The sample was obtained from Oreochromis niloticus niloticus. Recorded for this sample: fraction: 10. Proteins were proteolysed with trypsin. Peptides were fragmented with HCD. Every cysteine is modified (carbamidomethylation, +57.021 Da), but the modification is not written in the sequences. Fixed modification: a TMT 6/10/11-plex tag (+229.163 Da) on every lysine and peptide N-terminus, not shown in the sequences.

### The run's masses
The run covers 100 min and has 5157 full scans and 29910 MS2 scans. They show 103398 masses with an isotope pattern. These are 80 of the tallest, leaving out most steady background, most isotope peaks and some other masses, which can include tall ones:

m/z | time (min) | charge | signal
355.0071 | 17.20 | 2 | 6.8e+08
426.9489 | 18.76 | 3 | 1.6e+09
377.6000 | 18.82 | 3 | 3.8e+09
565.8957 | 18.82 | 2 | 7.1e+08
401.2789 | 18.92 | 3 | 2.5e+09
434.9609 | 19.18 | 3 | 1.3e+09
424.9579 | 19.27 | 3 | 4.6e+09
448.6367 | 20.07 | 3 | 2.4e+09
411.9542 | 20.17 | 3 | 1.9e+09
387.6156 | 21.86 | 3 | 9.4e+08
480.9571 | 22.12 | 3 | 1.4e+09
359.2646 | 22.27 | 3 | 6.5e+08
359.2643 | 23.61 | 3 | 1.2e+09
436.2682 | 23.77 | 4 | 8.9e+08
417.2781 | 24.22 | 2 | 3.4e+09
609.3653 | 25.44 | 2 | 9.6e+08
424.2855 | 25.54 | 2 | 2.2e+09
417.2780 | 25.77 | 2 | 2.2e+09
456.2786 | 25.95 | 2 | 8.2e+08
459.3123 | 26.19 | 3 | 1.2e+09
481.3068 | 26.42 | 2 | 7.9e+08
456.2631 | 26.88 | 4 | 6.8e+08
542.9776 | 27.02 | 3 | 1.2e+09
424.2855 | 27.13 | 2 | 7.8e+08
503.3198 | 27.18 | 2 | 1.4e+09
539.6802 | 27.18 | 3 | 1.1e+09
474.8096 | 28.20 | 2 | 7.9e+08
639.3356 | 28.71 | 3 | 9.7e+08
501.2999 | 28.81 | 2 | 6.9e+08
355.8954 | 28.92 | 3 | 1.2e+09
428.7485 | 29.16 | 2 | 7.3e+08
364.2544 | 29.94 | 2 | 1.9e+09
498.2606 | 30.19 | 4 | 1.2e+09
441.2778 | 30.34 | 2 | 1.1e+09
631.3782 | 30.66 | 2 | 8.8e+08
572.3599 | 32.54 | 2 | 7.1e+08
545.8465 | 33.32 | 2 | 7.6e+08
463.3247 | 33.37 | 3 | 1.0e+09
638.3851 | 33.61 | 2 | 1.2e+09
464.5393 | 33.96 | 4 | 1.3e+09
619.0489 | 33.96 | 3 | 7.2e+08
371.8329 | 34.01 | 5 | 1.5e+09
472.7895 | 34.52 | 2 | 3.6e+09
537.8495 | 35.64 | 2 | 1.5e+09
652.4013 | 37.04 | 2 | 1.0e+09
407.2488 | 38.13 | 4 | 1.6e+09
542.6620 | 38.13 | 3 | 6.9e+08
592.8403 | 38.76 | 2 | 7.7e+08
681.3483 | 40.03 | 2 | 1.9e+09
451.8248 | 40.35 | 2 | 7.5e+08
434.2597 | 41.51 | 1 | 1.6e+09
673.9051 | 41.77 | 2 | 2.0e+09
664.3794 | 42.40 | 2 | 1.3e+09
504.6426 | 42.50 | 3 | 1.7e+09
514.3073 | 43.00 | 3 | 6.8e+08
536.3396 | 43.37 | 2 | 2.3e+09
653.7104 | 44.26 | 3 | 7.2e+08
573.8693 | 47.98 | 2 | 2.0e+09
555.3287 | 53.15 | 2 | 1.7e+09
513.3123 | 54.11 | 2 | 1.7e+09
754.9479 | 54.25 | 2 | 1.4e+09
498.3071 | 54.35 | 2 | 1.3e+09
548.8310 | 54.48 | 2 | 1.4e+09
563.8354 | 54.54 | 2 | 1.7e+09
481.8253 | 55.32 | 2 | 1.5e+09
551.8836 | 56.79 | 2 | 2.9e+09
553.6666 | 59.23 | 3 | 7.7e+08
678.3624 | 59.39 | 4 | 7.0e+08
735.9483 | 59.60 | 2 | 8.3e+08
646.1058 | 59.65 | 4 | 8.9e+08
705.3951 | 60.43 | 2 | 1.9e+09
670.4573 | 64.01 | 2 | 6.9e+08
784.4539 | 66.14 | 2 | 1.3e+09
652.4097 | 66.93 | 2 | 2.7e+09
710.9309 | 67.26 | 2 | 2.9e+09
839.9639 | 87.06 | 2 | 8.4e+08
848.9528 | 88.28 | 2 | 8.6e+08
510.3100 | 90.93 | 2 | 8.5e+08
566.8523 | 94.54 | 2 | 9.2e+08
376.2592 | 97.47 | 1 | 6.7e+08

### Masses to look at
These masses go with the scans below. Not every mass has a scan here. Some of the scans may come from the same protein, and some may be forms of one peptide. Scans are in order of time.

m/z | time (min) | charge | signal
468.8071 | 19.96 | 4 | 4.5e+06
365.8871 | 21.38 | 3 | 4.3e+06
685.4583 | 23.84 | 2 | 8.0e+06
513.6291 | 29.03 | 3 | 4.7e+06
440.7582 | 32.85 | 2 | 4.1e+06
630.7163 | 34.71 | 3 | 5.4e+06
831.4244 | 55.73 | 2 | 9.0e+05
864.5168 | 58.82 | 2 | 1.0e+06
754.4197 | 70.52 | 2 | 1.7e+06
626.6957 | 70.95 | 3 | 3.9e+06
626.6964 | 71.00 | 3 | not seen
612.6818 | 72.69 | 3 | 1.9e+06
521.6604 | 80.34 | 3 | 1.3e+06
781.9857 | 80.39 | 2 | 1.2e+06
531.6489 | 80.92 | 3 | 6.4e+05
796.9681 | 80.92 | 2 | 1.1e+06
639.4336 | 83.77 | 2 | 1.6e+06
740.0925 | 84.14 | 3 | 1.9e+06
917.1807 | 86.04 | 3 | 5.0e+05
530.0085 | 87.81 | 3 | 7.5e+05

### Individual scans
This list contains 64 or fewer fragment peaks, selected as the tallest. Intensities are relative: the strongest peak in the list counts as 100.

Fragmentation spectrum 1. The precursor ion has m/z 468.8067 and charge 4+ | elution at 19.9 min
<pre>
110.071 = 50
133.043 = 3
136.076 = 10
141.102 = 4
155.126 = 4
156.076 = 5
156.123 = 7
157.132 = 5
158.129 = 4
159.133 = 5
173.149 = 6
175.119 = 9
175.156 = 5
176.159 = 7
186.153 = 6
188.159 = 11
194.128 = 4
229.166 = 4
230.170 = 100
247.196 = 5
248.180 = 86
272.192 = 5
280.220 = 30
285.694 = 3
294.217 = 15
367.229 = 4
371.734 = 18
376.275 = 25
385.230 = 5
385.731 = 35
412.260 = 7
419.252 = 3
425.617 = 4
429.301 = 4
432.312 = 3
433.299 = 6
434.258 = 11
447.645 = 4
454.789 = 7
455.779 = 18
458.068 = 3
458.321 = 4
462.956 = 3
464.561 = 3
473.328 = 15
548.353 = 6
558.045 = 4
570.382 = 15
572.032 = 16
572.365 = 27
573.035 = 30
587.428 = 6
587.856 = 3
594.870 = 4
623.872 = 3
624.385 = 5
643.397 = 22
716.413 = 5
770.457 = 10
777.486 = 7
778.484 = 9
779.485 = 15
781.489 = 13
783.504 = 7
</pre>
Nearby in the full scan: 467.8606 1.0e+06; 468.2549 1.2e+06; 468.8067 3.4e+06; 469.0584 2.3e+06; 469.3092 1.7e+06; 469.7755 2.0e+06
Best match: KPSSSKPPK (fairly confident)
Protein: Transmembrane protein 214 (TMEM214, I3JDL1)
Peaks accounted for: 230.170 is intact tag | 376.275 is y1 | 643.397 is y8 2+ | 570.382 is y3 | 473.328 is y2 | 294.217 is b1 2+ | 587.428 is b1 | 594.870 is y7 2+ | 285.694 is y3 2+

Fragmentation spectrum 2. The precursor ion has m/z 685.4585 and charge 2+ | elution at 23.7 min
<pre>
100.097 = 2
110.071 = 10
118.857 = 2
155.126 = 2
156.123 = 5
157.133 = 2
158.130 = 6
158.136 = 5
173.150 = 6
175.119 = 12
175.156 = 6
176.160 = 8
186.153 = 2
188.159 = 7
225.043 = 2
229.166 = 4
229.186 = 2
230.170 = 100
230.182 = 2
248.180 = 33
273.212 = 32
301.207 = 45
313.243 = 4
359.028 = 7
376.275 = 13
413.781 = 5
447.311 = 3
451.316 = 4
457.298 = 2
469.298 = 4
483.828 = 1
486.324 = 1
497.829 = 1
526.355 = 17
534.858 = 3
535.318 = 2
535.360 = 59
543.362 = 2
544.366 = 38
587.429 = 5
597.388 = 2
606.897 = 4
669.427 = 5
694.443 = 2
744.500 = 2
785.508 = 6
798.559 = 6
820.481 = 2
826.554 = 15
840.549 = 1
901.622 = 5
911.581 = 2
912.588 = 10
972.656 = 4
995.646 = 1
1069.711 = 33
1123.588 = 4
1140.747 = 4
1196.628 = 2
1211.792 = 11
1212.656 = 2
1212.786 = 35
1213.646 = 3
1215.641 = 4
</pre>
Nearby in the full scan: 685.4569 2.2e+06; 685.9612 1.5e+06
Best match: no confident match

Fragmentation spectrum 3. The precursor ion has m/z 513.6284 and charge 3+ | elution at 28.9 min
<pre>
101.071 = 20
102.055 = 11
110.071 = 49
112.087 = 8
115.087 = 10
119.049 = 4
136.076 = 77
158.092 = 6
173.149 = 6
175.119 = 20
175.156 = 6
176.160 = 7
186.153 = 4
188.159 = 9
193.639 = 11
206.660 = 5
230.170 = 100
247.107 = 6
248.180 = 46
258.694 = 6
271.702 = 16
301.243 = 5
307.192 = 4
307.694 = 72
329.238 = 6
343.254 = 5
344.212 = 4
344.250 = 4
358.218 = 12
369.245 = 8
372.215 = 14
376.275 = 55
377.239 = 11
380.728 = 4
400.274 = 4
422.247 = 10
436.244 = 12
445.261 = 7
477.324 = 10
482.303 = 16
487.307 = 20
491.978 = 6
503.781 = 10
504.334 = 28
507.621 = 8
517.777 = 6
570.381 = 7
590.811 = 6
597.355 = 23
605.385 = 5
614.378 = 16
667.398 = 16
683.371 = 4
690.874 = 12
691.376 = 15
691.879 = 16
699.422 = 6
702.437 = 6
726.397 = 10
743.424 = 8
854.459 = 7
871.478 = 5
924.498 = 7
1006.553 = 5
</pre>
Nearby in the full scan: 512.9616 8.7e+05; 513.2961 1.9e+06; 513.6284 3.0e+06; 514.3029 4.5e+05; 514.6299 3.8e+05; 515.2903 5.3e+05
Best match: RLDEQYQK with an M+1 precursor (confident)
Protein: Prefoldin subunit 3 (VBP1, I3JIY3)
Peaks accounted for: 230.170 is intact tag | 136.076 is imm Y | 307.694 is b3 2+ | 376.275 is y1 | 504.334 is y2 | 597.355 is b3-NH3 | 487.307 is y2-NH3 | 101.071 is imm Q | 667.398 is y3 | 614.378 is b3 | 372.215 is b4 2+ | 436.244 is b5 2+ | 193.639 is b1 2+ | 102.055 is imm E | 726.397 is b4-NH3 | 743.424 is b4 | 507.621 is parent-NH3 3+ | 112.087 is imm R-NH3 | 854.459 is b5-NH3 | 924.498 is y5 | 517.777 is b6 2+ | 871.478 is b5

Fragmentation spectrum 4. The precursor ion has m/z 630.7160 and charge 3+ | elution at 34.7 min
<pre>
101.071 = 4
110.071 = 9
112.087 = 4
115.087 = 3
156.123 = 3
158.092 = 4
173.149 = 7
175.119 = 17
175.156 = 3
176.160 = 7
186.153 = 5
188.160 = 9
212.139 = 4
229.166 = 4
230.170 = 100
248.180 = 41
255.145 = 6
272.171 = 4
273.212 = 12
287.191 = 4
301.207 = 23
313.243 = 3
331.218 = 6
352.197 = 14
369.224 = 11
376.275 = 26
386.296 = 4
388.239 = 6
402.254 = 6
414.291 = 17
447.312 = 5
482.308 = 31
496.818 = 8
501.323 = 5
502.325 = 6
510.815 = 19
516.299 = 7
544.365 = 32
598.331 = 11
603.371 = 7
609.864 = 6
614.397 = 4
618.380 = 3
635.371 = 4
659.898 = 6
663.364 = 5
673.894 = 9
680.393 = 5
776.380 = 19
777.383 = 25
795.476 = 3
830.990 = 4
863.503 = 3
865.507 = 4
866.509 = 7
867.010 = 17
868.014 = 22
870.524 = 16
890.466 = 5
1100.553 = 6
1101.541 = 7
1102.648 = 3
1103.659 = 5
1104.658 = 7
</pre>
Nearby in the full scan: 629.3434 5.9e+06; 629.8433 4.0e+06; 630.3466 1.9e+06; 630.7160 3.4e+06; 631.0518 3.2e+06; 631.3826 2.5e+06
Best match: ASQFKPTQPAK (confident)
Protein: Mucin-17 (prr36a, A0A669CK20)
Peaks accounted for: 230.170 is intact tag | 544.365 is y3 | 376.275 is y1 | 301.207 is b1 | 510.815 is b5 2+ | 870.524 is y6 | 273.212 is a1 | 673.894 is b8 2+ | 516.299 is b3 | 388.239 is b2 | 609.864 is b7 2+ | 663.364 is b4 | 447.312 is y2 | 614.397 is y7 2+ | 635.371 is a4 | 101.071 is imm Q | 795.476 is y10 2+
Likely also present: TAVCDIPPR (2+, m/z 629.34): 175.119 is y1 | 272.171 is y2 | 369.224 is y3 | 402.254 is b2 | 482.308 is y4 | 501.323 is b3 | 776.380 is b5

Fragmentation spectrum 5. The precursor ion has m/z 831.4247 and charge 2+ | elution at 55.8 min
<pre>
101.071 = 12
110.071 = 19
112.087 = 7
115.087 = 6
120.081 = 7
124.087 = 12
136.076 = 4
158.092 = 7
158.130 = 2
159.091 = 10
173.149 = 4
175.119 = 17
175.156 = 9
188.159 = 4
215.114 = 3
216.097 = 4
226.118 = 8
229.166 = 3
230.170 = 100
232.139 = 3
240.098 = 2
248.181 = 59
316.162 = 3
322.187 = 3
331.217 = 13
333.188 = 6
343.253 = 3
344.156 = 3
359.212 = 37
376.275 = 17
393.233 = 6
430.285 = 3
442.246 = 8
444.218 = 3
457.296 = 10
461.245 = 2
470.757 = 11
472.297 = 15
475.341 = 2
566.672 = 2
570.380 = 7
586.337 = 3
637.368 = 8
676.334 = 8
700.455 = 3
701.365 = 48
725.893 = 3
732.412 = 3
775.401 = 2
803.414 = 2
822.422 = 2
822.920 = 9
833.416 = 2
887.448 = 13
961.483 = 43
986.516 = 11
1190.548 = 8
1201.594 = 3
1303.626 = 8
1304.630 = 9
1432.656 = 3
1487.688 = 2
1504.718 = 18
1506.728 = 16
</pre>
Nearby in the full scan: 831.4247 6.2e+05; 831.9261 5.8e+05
Best match: EINDWVSQQTGR (confident)
Protein: Serpin domain-containing protein (serpinf1, A0A669CE11)
Peaks accounted for: 230.170 is intact tag | 701.365 is b4 | 961.483 is y8 | 359.212 is b1 | 175.119 is y1 | 472.297 is b2 | 887.448 is b5 | 331.217 is a1 | 101.071 is imm Q | 986.516 is b6 | 159.091 is imm W | 1304.630 is y11 M+1 | 822.920 is parent-NH3 2+ | 676.334 is y6 | 1303.626 is y11 | 1190.548 is y10 | 158.092 is y1-NH3 | 112.087 is imm R-NH3 | 333.188 is y3 | 216.097 is SQ internal | 586.337 is b3 | 344.156 is SQQ internal | 232.139 is y2 | 444.218 is y4-NH3 | 316.162 is y3-NH3 | 1201.594 is b8 | 215.114 is y2-NH3 | 822.422 is parent-H2O 2+ | 461.245 is y4 | 775.401 is y7

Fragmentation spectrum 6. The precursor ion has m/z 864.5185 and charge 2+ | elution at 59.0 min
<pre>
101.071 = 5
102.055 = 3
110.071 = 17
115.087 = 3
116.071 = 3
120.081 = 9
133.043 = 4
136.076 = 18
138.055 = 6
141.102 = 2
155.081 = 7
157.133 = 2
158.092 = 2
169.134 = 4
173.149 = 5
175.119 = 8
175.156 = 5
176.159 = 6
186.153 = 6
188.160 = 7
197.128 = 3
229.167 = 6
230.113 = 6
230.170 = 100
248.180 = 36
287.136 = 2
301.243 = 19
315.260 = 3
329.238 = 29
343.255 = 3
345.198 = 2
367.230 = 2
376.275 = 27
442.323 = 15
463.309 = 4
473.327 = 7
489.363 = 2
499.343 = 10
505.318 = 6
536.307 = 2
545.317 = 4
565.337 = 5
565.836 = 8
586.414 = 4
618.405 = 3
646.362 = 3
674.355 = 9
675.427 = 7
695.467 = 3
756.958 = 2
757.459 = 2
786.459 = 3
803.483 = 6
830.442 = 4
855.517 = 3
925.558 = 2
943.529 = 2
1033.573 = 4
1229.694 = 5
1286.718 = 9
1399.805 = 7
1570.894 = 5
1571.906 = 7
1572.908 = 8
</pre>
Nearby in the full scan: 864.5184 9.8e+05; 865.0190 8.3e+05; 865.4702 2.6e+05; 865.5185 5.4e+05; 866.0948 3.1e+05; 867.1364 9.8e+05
Best match: VLGPVTEQGLEK (confident)
Protein: Transmembrane protein 214 (TMEM214, I3JDL1)
Peaks accounted for: 230.170 is intact tag | 329.238 is b1 | 376.275 is y1 | 301.243 is a1 | 442.323 is b2 | 499.343 is b3 | 1286.718 is y10 | 1399.805 is y11 | 675.427 is y4 | 505.318 is y2 | 803.483 is y5 | 1229.694 is y9 | 101.071 is imm Q | 1033.573 is y7 | 695.467 is b5 | 618.405 is y3 | 102.055 is imm E | 786.459 is y5-NH3 | 855.517 is parent-H2O 2+ | 925.558 is b7

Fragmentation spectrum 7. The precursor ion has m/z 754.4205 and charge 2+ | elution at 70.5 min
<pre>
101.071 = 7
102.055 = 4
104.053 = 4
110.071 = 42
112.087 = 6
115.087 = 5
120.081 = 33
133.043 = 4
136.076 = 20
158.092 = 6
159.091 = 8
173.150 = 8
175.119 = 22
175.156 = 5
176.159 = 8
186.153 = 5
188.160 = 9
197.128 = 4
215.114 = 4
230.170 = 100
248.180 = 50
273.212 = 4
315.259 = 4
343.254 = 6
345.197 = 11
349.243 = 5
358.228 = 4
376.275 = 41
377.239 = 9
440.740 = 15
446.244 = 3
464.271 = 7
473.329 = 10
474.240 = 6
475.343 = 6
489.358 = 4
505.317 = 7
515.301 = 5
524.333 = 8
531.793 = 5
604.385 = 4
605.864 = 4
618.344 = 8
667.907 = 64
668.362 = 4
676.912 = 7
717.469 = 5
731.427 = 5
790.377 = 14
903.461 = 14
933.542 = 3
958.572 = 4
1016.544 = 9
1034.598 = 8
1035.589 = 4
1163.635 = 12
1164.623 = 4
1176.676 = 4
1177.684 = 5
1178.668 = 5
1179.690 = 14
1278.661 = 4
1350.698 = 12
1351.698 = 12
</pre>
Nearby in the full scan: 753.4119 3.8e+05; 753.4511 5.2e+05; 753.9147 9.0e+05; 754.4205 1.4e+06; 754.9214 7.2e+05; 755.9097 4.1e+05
Best match: DETSGALLFIGR (confident)
Protein: Serpin domain-containing protein (serpinf1, A0A669CE11)
Peaks accounted for: 230.170 is intact tag | 120.081 is imm F | 175.119 is y1 | 903.461 is b7 | 790.377 is b6 | 345.197 is b1 | 1016.544 is b8 | 1034.598 is y10 | 474.240 is b2 | 158.092 is y1-NH3 | 112.087 is imm R-NH3 | 102.055 is imm E | 215.114 is y2-NH3 | 446.244 is a2 | 933.542 is y9

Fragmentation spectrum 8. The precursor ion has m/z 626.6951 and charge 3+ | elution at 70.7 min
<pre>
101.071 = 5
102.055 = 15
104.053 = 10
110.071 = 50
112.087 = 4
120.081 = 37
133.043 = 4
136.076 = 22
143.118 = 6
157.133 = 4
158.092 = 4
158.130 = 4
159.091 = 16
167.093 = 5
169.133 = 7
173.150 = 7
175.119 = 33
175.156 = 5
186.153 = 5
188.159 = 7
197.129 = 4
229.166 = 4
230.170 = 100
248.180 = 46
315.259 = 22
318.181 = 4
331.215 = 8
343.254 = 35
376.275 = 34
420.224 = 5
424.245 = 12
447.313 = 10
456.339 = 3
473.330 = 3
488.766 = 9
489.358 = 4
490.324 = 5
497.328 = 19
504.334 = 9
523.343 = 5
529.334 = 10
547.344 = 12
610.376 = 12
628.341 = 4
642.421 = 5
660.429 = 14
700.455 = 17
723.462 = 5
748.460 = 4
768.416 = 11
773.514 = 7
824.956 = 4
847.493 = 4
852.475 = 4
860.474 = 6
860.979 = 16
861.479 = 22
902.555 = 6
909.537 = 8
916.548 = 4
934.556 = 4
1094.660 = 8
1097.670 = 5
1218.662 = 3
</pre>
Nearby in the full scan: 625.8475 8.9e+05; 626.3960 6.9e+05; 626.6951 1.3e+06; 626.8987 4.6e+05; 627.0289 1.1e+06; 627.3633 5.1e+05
Best match: IFGLLEEGEKER (confident)
Protein: Nucleoporin 210 (NUP210, A0A669D7F8)
Peaks accounted for: 230.170 is intact tag | 120.081 is imm F | 343.254 is b1 | 175.119 is y1 | 315.259 is a1 | 102.055 is imm E | 660.429 is b4 | 424.245 is y5 2+ | 547.344 is b3 | 768.416 is y11 2+ | 529.334 is b3-H2O | 488.766 is y6 2+ | 331.215 is y3 2+ | 773.514 is b5 | 902.555 is b6 | 642.421 is b4-H2O | 490.324 is b2 | 318.181 is FGL internal | 112.087 is imm R-NH3 | 158.092 is y1-NH3 | 1218.662 is y8

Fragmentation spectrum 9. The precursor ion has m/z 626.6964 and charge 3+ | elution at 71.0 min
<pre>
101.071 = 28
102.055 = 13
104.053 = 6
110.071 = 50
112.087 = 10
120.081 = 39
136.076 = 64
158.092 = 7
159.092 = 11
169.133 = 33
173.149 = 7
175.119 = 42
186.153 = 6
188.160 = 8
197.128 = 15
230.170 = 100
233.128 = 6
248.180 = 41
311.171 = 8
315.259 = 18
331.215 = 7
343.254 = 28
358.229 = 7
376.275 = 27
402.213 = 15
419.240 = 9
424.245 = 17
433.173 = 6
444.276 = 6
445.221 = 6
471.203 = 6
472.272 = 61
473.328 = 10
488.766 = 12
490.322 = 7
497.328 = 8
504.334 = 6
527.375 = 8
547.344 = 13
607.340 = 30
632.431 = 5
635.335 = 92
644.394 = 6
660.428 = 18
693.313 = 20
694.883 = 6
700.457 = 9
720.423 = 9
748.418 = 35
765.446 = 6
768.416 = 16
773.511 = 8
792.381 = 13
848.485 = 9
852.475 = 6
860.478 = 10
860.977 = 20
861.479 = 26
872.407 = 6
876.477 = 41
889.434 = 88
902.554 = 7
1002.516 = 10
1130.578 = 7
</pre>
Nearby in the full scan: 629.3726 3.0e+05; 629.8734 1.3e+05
The same precursor as scan 8 and at about the same time. Shared peaks include scan 8's b4, b5, b6, y1, y3 2+, y5 2+, y6 2+ and y11 2+.
Best match: IFGLLEEGEKER (confident)
Protein: Nucleoporin 210 (NUP210, A0A669D7F8)
Peaks accounted for: 230.170 is intact tag | 175.119 is y1 | 120.081 is imm F | 343.254 is b1 | 315.259 is a1 | 660.428 is b4 | 424.245 is y5 2+ | 768.416 is y11 2+ | 102.055 is imm E | 547.344 is b3 | 488.766 is y6 2+ | 112.087 is imm R-NH3 | 773.511 is b5 | 902.554 is b6 | 331.215 is y3 2+ | 490.322 is b2 | 158.092 is y1-NH3 | 694.883 is y10 2+ | 644.394 is y3-NH3 | 632.431 is a4

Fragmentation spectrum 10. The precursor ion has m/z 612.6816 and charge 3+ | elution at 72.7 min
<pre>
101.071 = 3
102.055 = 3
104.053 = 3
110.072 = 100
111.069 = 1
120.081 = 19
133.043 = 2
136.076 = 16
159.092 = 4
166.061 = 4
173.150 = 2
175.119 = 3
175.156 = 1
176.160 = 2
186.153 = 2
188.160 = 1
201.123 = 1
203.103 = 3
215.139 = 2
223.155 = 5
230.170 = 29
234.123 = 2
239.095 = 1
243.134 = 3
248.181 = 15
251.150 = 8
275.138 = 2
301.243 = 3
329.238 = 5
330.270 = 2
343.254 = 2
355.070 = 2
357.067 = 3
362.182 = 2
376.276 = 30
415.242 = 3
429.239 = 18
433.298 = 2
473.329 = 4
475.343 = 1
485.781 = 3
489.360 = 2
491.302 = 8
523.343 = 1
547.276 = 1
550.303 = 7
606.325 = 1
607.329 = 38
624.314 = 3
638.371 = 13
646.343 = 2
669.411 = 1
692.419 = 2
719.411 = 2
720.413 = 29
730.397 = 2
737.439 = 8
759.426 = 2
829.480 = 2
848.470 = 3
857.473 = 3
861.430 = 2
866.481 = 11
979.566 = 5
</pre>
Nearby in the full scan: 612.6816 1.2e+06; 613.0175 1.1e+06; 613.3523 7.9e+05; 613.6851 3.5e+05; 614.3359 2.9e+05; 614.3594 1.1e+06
Best match: VYDIHIEVFDK (confident)
Protein: Nucleoporin 210 (NUP210, A0A669D7F8)
Peaks accounted for: 110.072 is imm H | 607.329 is b3 | 376.276 is y1 | 230.170 is intact tag | 720.413 is b4 | 120.081 is imm F | 429.239 is b5 2+ | 136.076 is imm Y | 638.371 is y3 | 866.481 is y5 | 251.150 is IH internal | 737.439 is y4 | 491.302 is y2 | 550.303 is b7 2+ | 979.566 is y6 | 223.155 is IH-CO internal | 329.238 is b1 | 857.473 is b5 | 243.134 is IE internal | 485.781 is b6 2+ | 848.470 is y5-H2O | 301.243 is a1 | 102.055 is imm E | 692.419 is a4 | 215.139 is IE-CO internal | 829.480 is a5

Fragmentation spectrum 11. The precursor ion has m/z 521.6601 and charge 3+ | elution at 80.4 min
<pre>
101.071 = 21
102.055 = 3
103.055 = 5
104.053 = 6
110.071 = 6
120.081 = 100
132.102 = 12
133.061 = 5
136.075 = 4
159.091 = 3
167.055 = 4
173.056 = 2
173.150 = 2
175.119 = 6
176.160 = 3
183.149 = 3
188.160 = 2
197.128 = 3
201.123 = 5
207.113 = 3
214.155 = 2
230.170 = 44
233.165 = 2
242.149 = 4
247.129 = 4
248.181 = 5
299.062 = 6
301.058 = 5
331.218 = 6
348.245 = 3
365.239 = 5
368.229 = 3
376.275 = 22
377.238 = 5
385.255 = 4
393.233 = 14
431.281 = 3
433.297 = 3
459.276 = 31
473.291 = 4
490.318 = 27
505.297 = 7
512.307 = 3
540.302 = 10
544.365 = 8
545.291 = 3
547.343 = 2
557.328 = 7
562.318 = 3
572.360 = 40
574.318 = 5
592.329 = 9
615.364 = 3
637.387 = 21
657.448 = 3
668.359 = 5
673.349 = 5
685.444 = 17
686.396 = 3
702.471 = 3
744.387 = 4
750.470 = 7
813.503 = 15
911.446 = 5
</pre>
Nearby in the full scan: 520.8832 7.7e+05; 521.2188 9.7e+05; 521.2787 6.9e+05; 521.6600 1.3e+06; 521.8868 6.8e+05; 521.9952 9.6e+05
Best match: TQLLQLFNK (confident)
Protein: Cullin 7 (CUL9, A0A669CRV8)
Peaks accounted for: 120.081 is imm F | 230.170 is intact tag | 572.360 is b3 | 459.276 is b2 | 490.318 is y2 | 376.275 is y1 | 637.387 is y3 | 101.071 is imm Q | 685.444 is b4 | 813.503 is b5 | 544.365 is a3 | 750.470 is y4 | 331.218 is b1 | 473.291 is y2-NH3 | 242.149 is QL internal | 431.281 is a2 | 657.448 is a4 | 214.155 is QL-CO internal
Likely also present: WEQAMAMVPLR (3+, m/z 520.95): 175.119 is y1 | 385.255 is y3 | 545.291 is b2 | 615.364 is y5 | 673.349 is b3 | 686.396 is y6 | 744.387 is b4

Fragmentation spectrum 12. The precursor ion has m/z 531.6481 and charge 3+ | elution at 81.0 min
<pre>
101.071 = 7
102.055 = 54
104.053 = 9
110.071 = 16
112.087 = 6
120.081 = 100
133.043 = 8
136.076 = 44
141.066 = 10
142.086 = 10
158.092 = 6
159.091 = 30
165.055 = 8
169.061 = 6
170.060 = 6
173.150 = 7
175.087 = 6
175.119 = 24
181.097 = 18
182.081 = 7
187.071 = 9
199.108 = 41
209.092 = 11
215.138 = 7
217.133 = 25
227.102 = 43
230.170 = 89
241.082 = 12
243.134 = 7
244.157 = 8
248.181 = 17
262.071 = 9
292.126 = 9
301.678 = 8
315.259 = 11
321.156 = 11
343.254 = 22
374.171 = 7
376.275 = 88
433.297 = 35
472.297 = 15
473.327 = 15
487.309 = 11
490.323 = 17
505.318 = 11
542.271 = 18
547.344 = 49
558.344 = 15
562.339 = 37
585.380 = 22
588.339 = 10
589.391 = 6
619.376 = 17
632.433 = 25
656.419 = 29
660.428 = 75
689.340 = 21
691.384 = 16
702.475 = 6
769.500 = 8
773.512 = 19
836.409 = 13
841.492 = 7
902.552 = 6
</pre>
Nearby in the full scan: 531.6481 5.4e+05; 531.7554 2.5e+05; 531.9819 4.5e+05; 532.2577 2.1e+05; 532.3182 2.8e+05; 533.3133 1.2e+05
Against scan 8, this peptide measures about 285.14 Da lighter. Recurring here: that scan's b1, b2, b3, b4, b5 and b6.
Best match: IFGLLEEGEK (confident)
Protein: Nucleoporin 210 (NUP210, A0A669D7F8)
Peaks accounted for: 120.081 is imm F | 230.170 is intact tag | 376.275 is y1 | 660.428 is b4 | 102.055 is imm E | 547.344 is b3 | 562.339 is y3 | 632.433 is a4 | 343.254 is b1 | 773.512 is b5 | 490.323 is b2 | 691.384 is y4 | 315.259 is a1 | 487.309 is y2-H2O | 505.318 is y2 | 244.157 is y2-H2O 2+ | 902.552 is b6

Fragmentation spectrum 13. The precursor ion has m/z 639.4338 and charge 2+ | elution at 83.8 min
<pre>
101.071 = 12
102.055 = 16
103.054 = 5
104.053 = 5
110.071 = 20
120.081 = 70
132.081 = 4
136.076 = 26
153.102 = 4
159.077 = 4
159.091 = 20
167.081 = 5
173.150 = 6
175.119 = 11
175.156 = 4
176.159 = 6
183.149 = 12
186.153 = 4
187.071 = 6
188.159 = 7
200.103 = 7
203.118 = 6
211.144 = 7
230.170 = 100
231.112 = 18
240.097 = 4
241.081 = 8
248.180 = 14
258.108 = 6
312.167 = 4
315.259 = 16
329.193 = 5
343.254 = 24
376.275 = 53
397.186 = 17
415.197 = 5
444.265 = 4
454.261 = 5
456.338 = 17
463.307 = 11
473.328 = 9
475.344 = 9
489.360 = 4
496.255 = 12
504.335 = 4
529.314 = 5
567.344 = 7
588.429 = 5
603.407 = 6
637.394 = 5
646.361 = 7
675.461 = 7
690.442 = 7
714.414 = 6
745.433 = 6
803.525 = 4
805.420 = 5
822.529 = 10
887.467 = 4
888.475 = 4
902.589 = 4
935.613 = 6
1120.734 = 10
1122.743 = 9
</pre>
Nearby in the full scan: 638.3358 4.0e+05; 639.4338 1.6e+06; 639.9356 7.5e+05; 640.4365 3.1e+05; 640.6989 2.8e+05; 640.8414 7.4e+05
Best match: LLFSLVK (confident)
Protein: Cullin 7 (CUL9, A0A669CRV8)
Peaks accounted for: 230.170 is intact tag | 120.081 is imm F | 376.275 is y1 | 343.254 is b1 | 456.338 is b2 | 315.259 is a1 | 822.529 is y5 | 475.344 is y2 | 675.461 is y4 | 690.442 is b4 | 603.407 is b3 | 935.613 is y6 | 588.429 is y3 | 902.589 is b6 | 803.525 is b5

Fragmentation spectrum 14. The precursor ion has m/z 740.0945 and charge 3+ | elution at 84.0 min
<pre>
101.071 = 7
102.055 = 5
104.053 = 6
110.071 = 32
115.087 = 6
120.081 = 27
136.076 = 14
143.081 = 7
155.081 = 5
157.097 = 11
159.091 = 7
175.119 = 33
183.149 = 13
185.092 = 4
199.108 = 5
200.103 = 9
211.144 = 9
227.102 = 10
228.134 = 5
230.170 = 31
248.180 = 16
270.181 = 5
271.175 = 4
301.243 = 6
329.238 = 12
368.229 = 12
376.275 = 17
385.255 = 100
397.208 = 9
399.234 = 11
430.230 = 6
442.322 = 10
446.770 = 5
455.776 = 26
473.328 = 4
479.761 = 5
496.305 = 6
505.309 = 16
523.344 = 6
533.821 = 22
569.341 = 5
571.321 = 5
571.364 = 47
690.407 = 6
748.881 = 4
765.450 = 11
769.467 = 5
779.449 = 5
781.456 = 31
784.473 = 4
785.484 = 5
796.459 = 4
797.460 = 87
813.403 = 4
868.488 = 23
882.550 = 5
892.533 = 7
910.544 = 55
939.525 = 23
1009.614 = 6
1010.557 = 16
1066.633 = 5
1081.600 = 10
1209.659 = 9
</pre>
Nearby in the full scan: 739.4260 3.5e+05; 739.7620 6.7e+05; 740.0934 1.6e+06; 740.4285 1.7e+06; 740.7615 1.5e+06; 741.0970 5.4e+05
Best match: VLEPELVGAAAASPLADPLR (confident)
Protein: Mucin-17 (prr36a, A0A669CK20)
Peaks accounted for: 385.255 is y3 | 797.460 is b5 | 910.544 is b6 | 571.364 is b3 | 175.119 is y1 | 230.170 is intact tag | 781.456 is y7 | 939.525 is y9 | 868.488 is y8 | 1010.557 is y10 | 183.149 is PL-CO internal | 368.229 is y3-NH3 | 329.238 is b1 | 157.097 is VG internal | 1081.600 is y11 | 227.102 is EP internal | 442.322 is b2 | 200.103 is GAA internal | 211.144 is PL internal | 397.208 is PLAD internal | 1209.659 is y13 | 143.081 is AA internal | 892.533 is b6-H2O | 1009.614 is b7 | 115.087 is AA-CO internal | 301.243 is a1 | 199.108 is EP-CO internal | 1066.633 is b8 | 102.055 is imm E | 882.550 is a6 | 571.321 is y5 | 769.467 is a5 | 270.181 is LVG internal | 779.449 is b5-H2O | 228.134 is VGA internal | 271.175 is y2-NH3 | 185.092 is SP internal

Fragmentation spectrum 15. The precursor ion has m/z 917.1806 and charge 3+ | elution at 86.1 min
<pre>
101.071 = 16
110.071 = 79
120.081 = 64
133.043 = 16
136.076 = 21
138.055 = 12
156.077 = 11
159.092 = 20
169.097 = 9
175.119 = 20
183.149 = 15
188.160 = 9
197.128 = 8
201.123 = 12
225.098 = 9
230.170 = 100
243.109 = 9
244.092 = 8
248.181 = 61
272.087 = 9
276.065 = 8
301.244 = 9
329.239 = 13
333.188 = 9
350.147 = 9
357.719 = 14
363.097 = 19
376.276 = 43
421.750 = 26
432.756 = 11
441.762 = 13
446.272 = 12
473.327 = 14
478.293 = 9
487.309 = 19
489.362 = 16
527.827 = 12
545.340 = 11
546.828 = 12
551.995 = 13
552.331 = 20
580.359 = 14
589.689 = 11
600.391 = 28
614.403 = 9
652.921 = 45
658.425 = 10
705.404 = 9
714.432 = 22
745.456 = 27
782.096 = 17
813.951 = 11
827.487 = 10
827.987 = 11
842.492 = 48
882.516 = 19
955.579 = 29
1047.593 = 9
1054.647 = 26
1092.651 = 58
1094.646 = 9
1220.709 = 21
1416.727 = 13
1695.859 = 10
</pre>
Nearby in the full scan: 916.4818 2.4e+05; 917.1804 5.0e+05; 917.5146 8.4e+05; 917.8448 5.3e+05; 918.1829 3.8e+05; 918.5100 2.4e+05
Best match: VGTLNQLVSCDLGAPLHSLVITGR (confident)
Protein: diphthine methyl ester synthase (DPH5, I3JLQ4)
Peaks accounted for: 230.170 is intact tag | 110.071 is imm H | 1092.651 is y10 | 842.492 is b6 | 955.579 is b7 | 600.391 is b4 | 745.456 is y7 | 1054.647 is b8 | 714.432 is b5 | 1220.709 is y12 | 175.119 is y1 | 363.097 is SCD internal | 882.516 is y8 | 487.309 is b3 | 133.043 is imm C(cam) | 101.071 is imm Q | 329.239 is b1 | 441.762 is y8 2+ | 1416.727 is b11 | 201.123 is SL internal | 546.828 is y10 2+ | 446.272 is y4 | 432.756 is y8-H2O 2+ | 545.340 is y5 | 658.425 is y6 | 243.109 is NQ internal | 225.098 is HS internal | 333.188 is y3 | 301.244 is a1 | 169.097 is AP internal | 276.065 is CD internal

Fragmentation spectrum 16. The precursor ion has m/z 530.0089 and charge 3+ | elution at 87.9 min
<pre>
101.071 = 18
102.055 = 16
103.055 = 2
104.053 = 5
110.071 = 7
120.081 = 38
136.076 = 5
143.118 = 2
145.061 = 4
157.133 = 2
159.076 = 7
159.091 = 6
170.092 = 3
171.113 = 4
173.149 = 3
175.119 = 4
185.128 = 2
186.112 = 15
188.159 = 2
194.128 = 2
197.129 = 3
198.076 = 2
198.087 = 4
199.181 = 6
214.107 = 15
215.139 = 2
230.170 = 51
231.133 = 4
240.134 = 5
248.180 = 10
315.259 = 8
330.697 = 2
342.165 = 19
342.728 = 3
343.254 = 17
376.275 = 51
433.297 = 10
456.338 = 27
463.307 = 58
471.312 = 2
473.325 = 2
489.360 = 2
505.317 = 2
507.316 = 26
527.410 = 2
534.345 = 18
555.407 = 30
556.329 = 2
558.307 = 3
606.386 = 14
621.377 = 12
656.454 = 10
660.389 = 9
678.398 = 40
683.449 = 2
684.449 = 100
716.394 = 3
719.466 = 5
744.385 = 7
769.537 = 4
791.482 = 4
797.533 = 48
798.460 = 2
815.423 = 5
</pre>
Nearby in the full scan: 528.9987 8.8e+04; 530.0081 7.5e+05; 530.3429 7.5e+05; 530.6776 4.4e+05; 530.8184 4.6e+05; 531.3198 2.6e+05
Best match: LLVELLGSASK (confident)
Protein: Cullin 7 (CUL9, A0A669CRV8)
Peaks accounted for: 684.449 is b4 | 463.307 is y2 | 230.170 is intact tag | 376.275 is y1 | 797.533 is b5 | 678.398 is y5 | 555.407 is b3 | 456.338 is b2 | 534.345 is y3 | 343.254 is b1 | 102.055 is imm E | 621.377 is y4 | 656.454 is a4 | 660.389 is y5-H2O | 315.259 is a1 | 159.076 is SA internal | 769.537 is a5 | 791.482 is y6 | 171.113 is LG internal | 145.061 is GS internal | 330.697 is y5-H2O 2+ | 527.410 is a3 | 143.118 is LG-CO internal

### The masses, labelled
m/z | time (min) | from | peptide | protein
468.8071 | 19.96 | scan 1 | KPSSSKPPK | TMEM214
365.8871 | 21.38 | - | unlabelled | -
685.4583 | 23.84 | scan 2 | unlabelled | -
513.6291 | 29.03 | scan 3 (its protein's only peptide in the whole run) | RLDEQYQK with an M+1 precursor | VBP1 (rests on one peptide)
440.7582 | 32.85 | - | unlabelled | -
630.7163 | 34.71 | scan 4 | ASQFKPTQPAK | prr36a
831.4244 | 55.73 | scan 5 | EINDWVSQQTGR | serpinf1
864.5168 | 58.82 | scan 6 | VLGPVTEQGLEK | TMEM214
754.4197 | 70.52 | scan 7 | DETSGALLFIGR | serpinf1
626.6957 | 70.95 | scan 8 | IFGLLEEGEKER | NUP210
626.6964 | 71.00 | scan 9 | IFGLLEEGEKER | NUP210
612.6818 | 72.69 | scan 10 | VYDIHIEVFDK | NUP210
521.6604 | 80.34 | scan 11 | TQLLQLFNK | CUL9
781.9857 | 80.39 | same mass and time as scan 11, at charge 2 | TQLLQLFNK | CUL9
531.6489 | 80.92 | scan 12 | IFGLLEEGEK | NUP210
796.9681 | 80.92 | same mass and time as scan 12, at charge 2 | IFGLLEEGEK | NUP210
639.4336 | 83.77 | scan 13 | LLFSLVK | CUL9
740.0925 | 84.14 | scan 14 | VLEPELVGAAAASPLADPLR | prr36a
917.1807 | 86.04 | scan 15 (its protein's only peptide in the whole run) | VGTLNQLVSCDLGAPLHSLVITGR | DPH5 (rests on one peptide)
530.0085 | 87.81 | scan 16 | LLVELLGSASK | CUL9

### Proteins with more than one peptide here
- Scans 1 and 6: 2 peptides of Transmembrane protein 214 (TMEM214, I3JDL1). These scans cover residues 86-94 and 554-565 of its 687 residues.
- Scans 4 and 14: 2 peptides of Mucin-17 (prr36a, A0A669CK20). These scans cover residues 340-350 and 817-836 of its 1490 residues.
- Scans 5 and 7: 2 peptides of Serpin domain-containing protein (serpinf1, A0A669CE11). These scans cover residues 190-201 and 405-416 of its 425 residues.
- Scans 8, 9, 10 and 12: 3 peptides of Nucleoporin 210 (NUP210, A0A669D7F8). These scans cover residues 364-374 and 558-569 of its 1886 residues.
- Scans 11, 13 and 16: 3 peptides of Cullin 7 (CUL9, A0A669CRV8). These scans cover residues 336-342, 848-858 and 1435-1443 of its 2649 residues.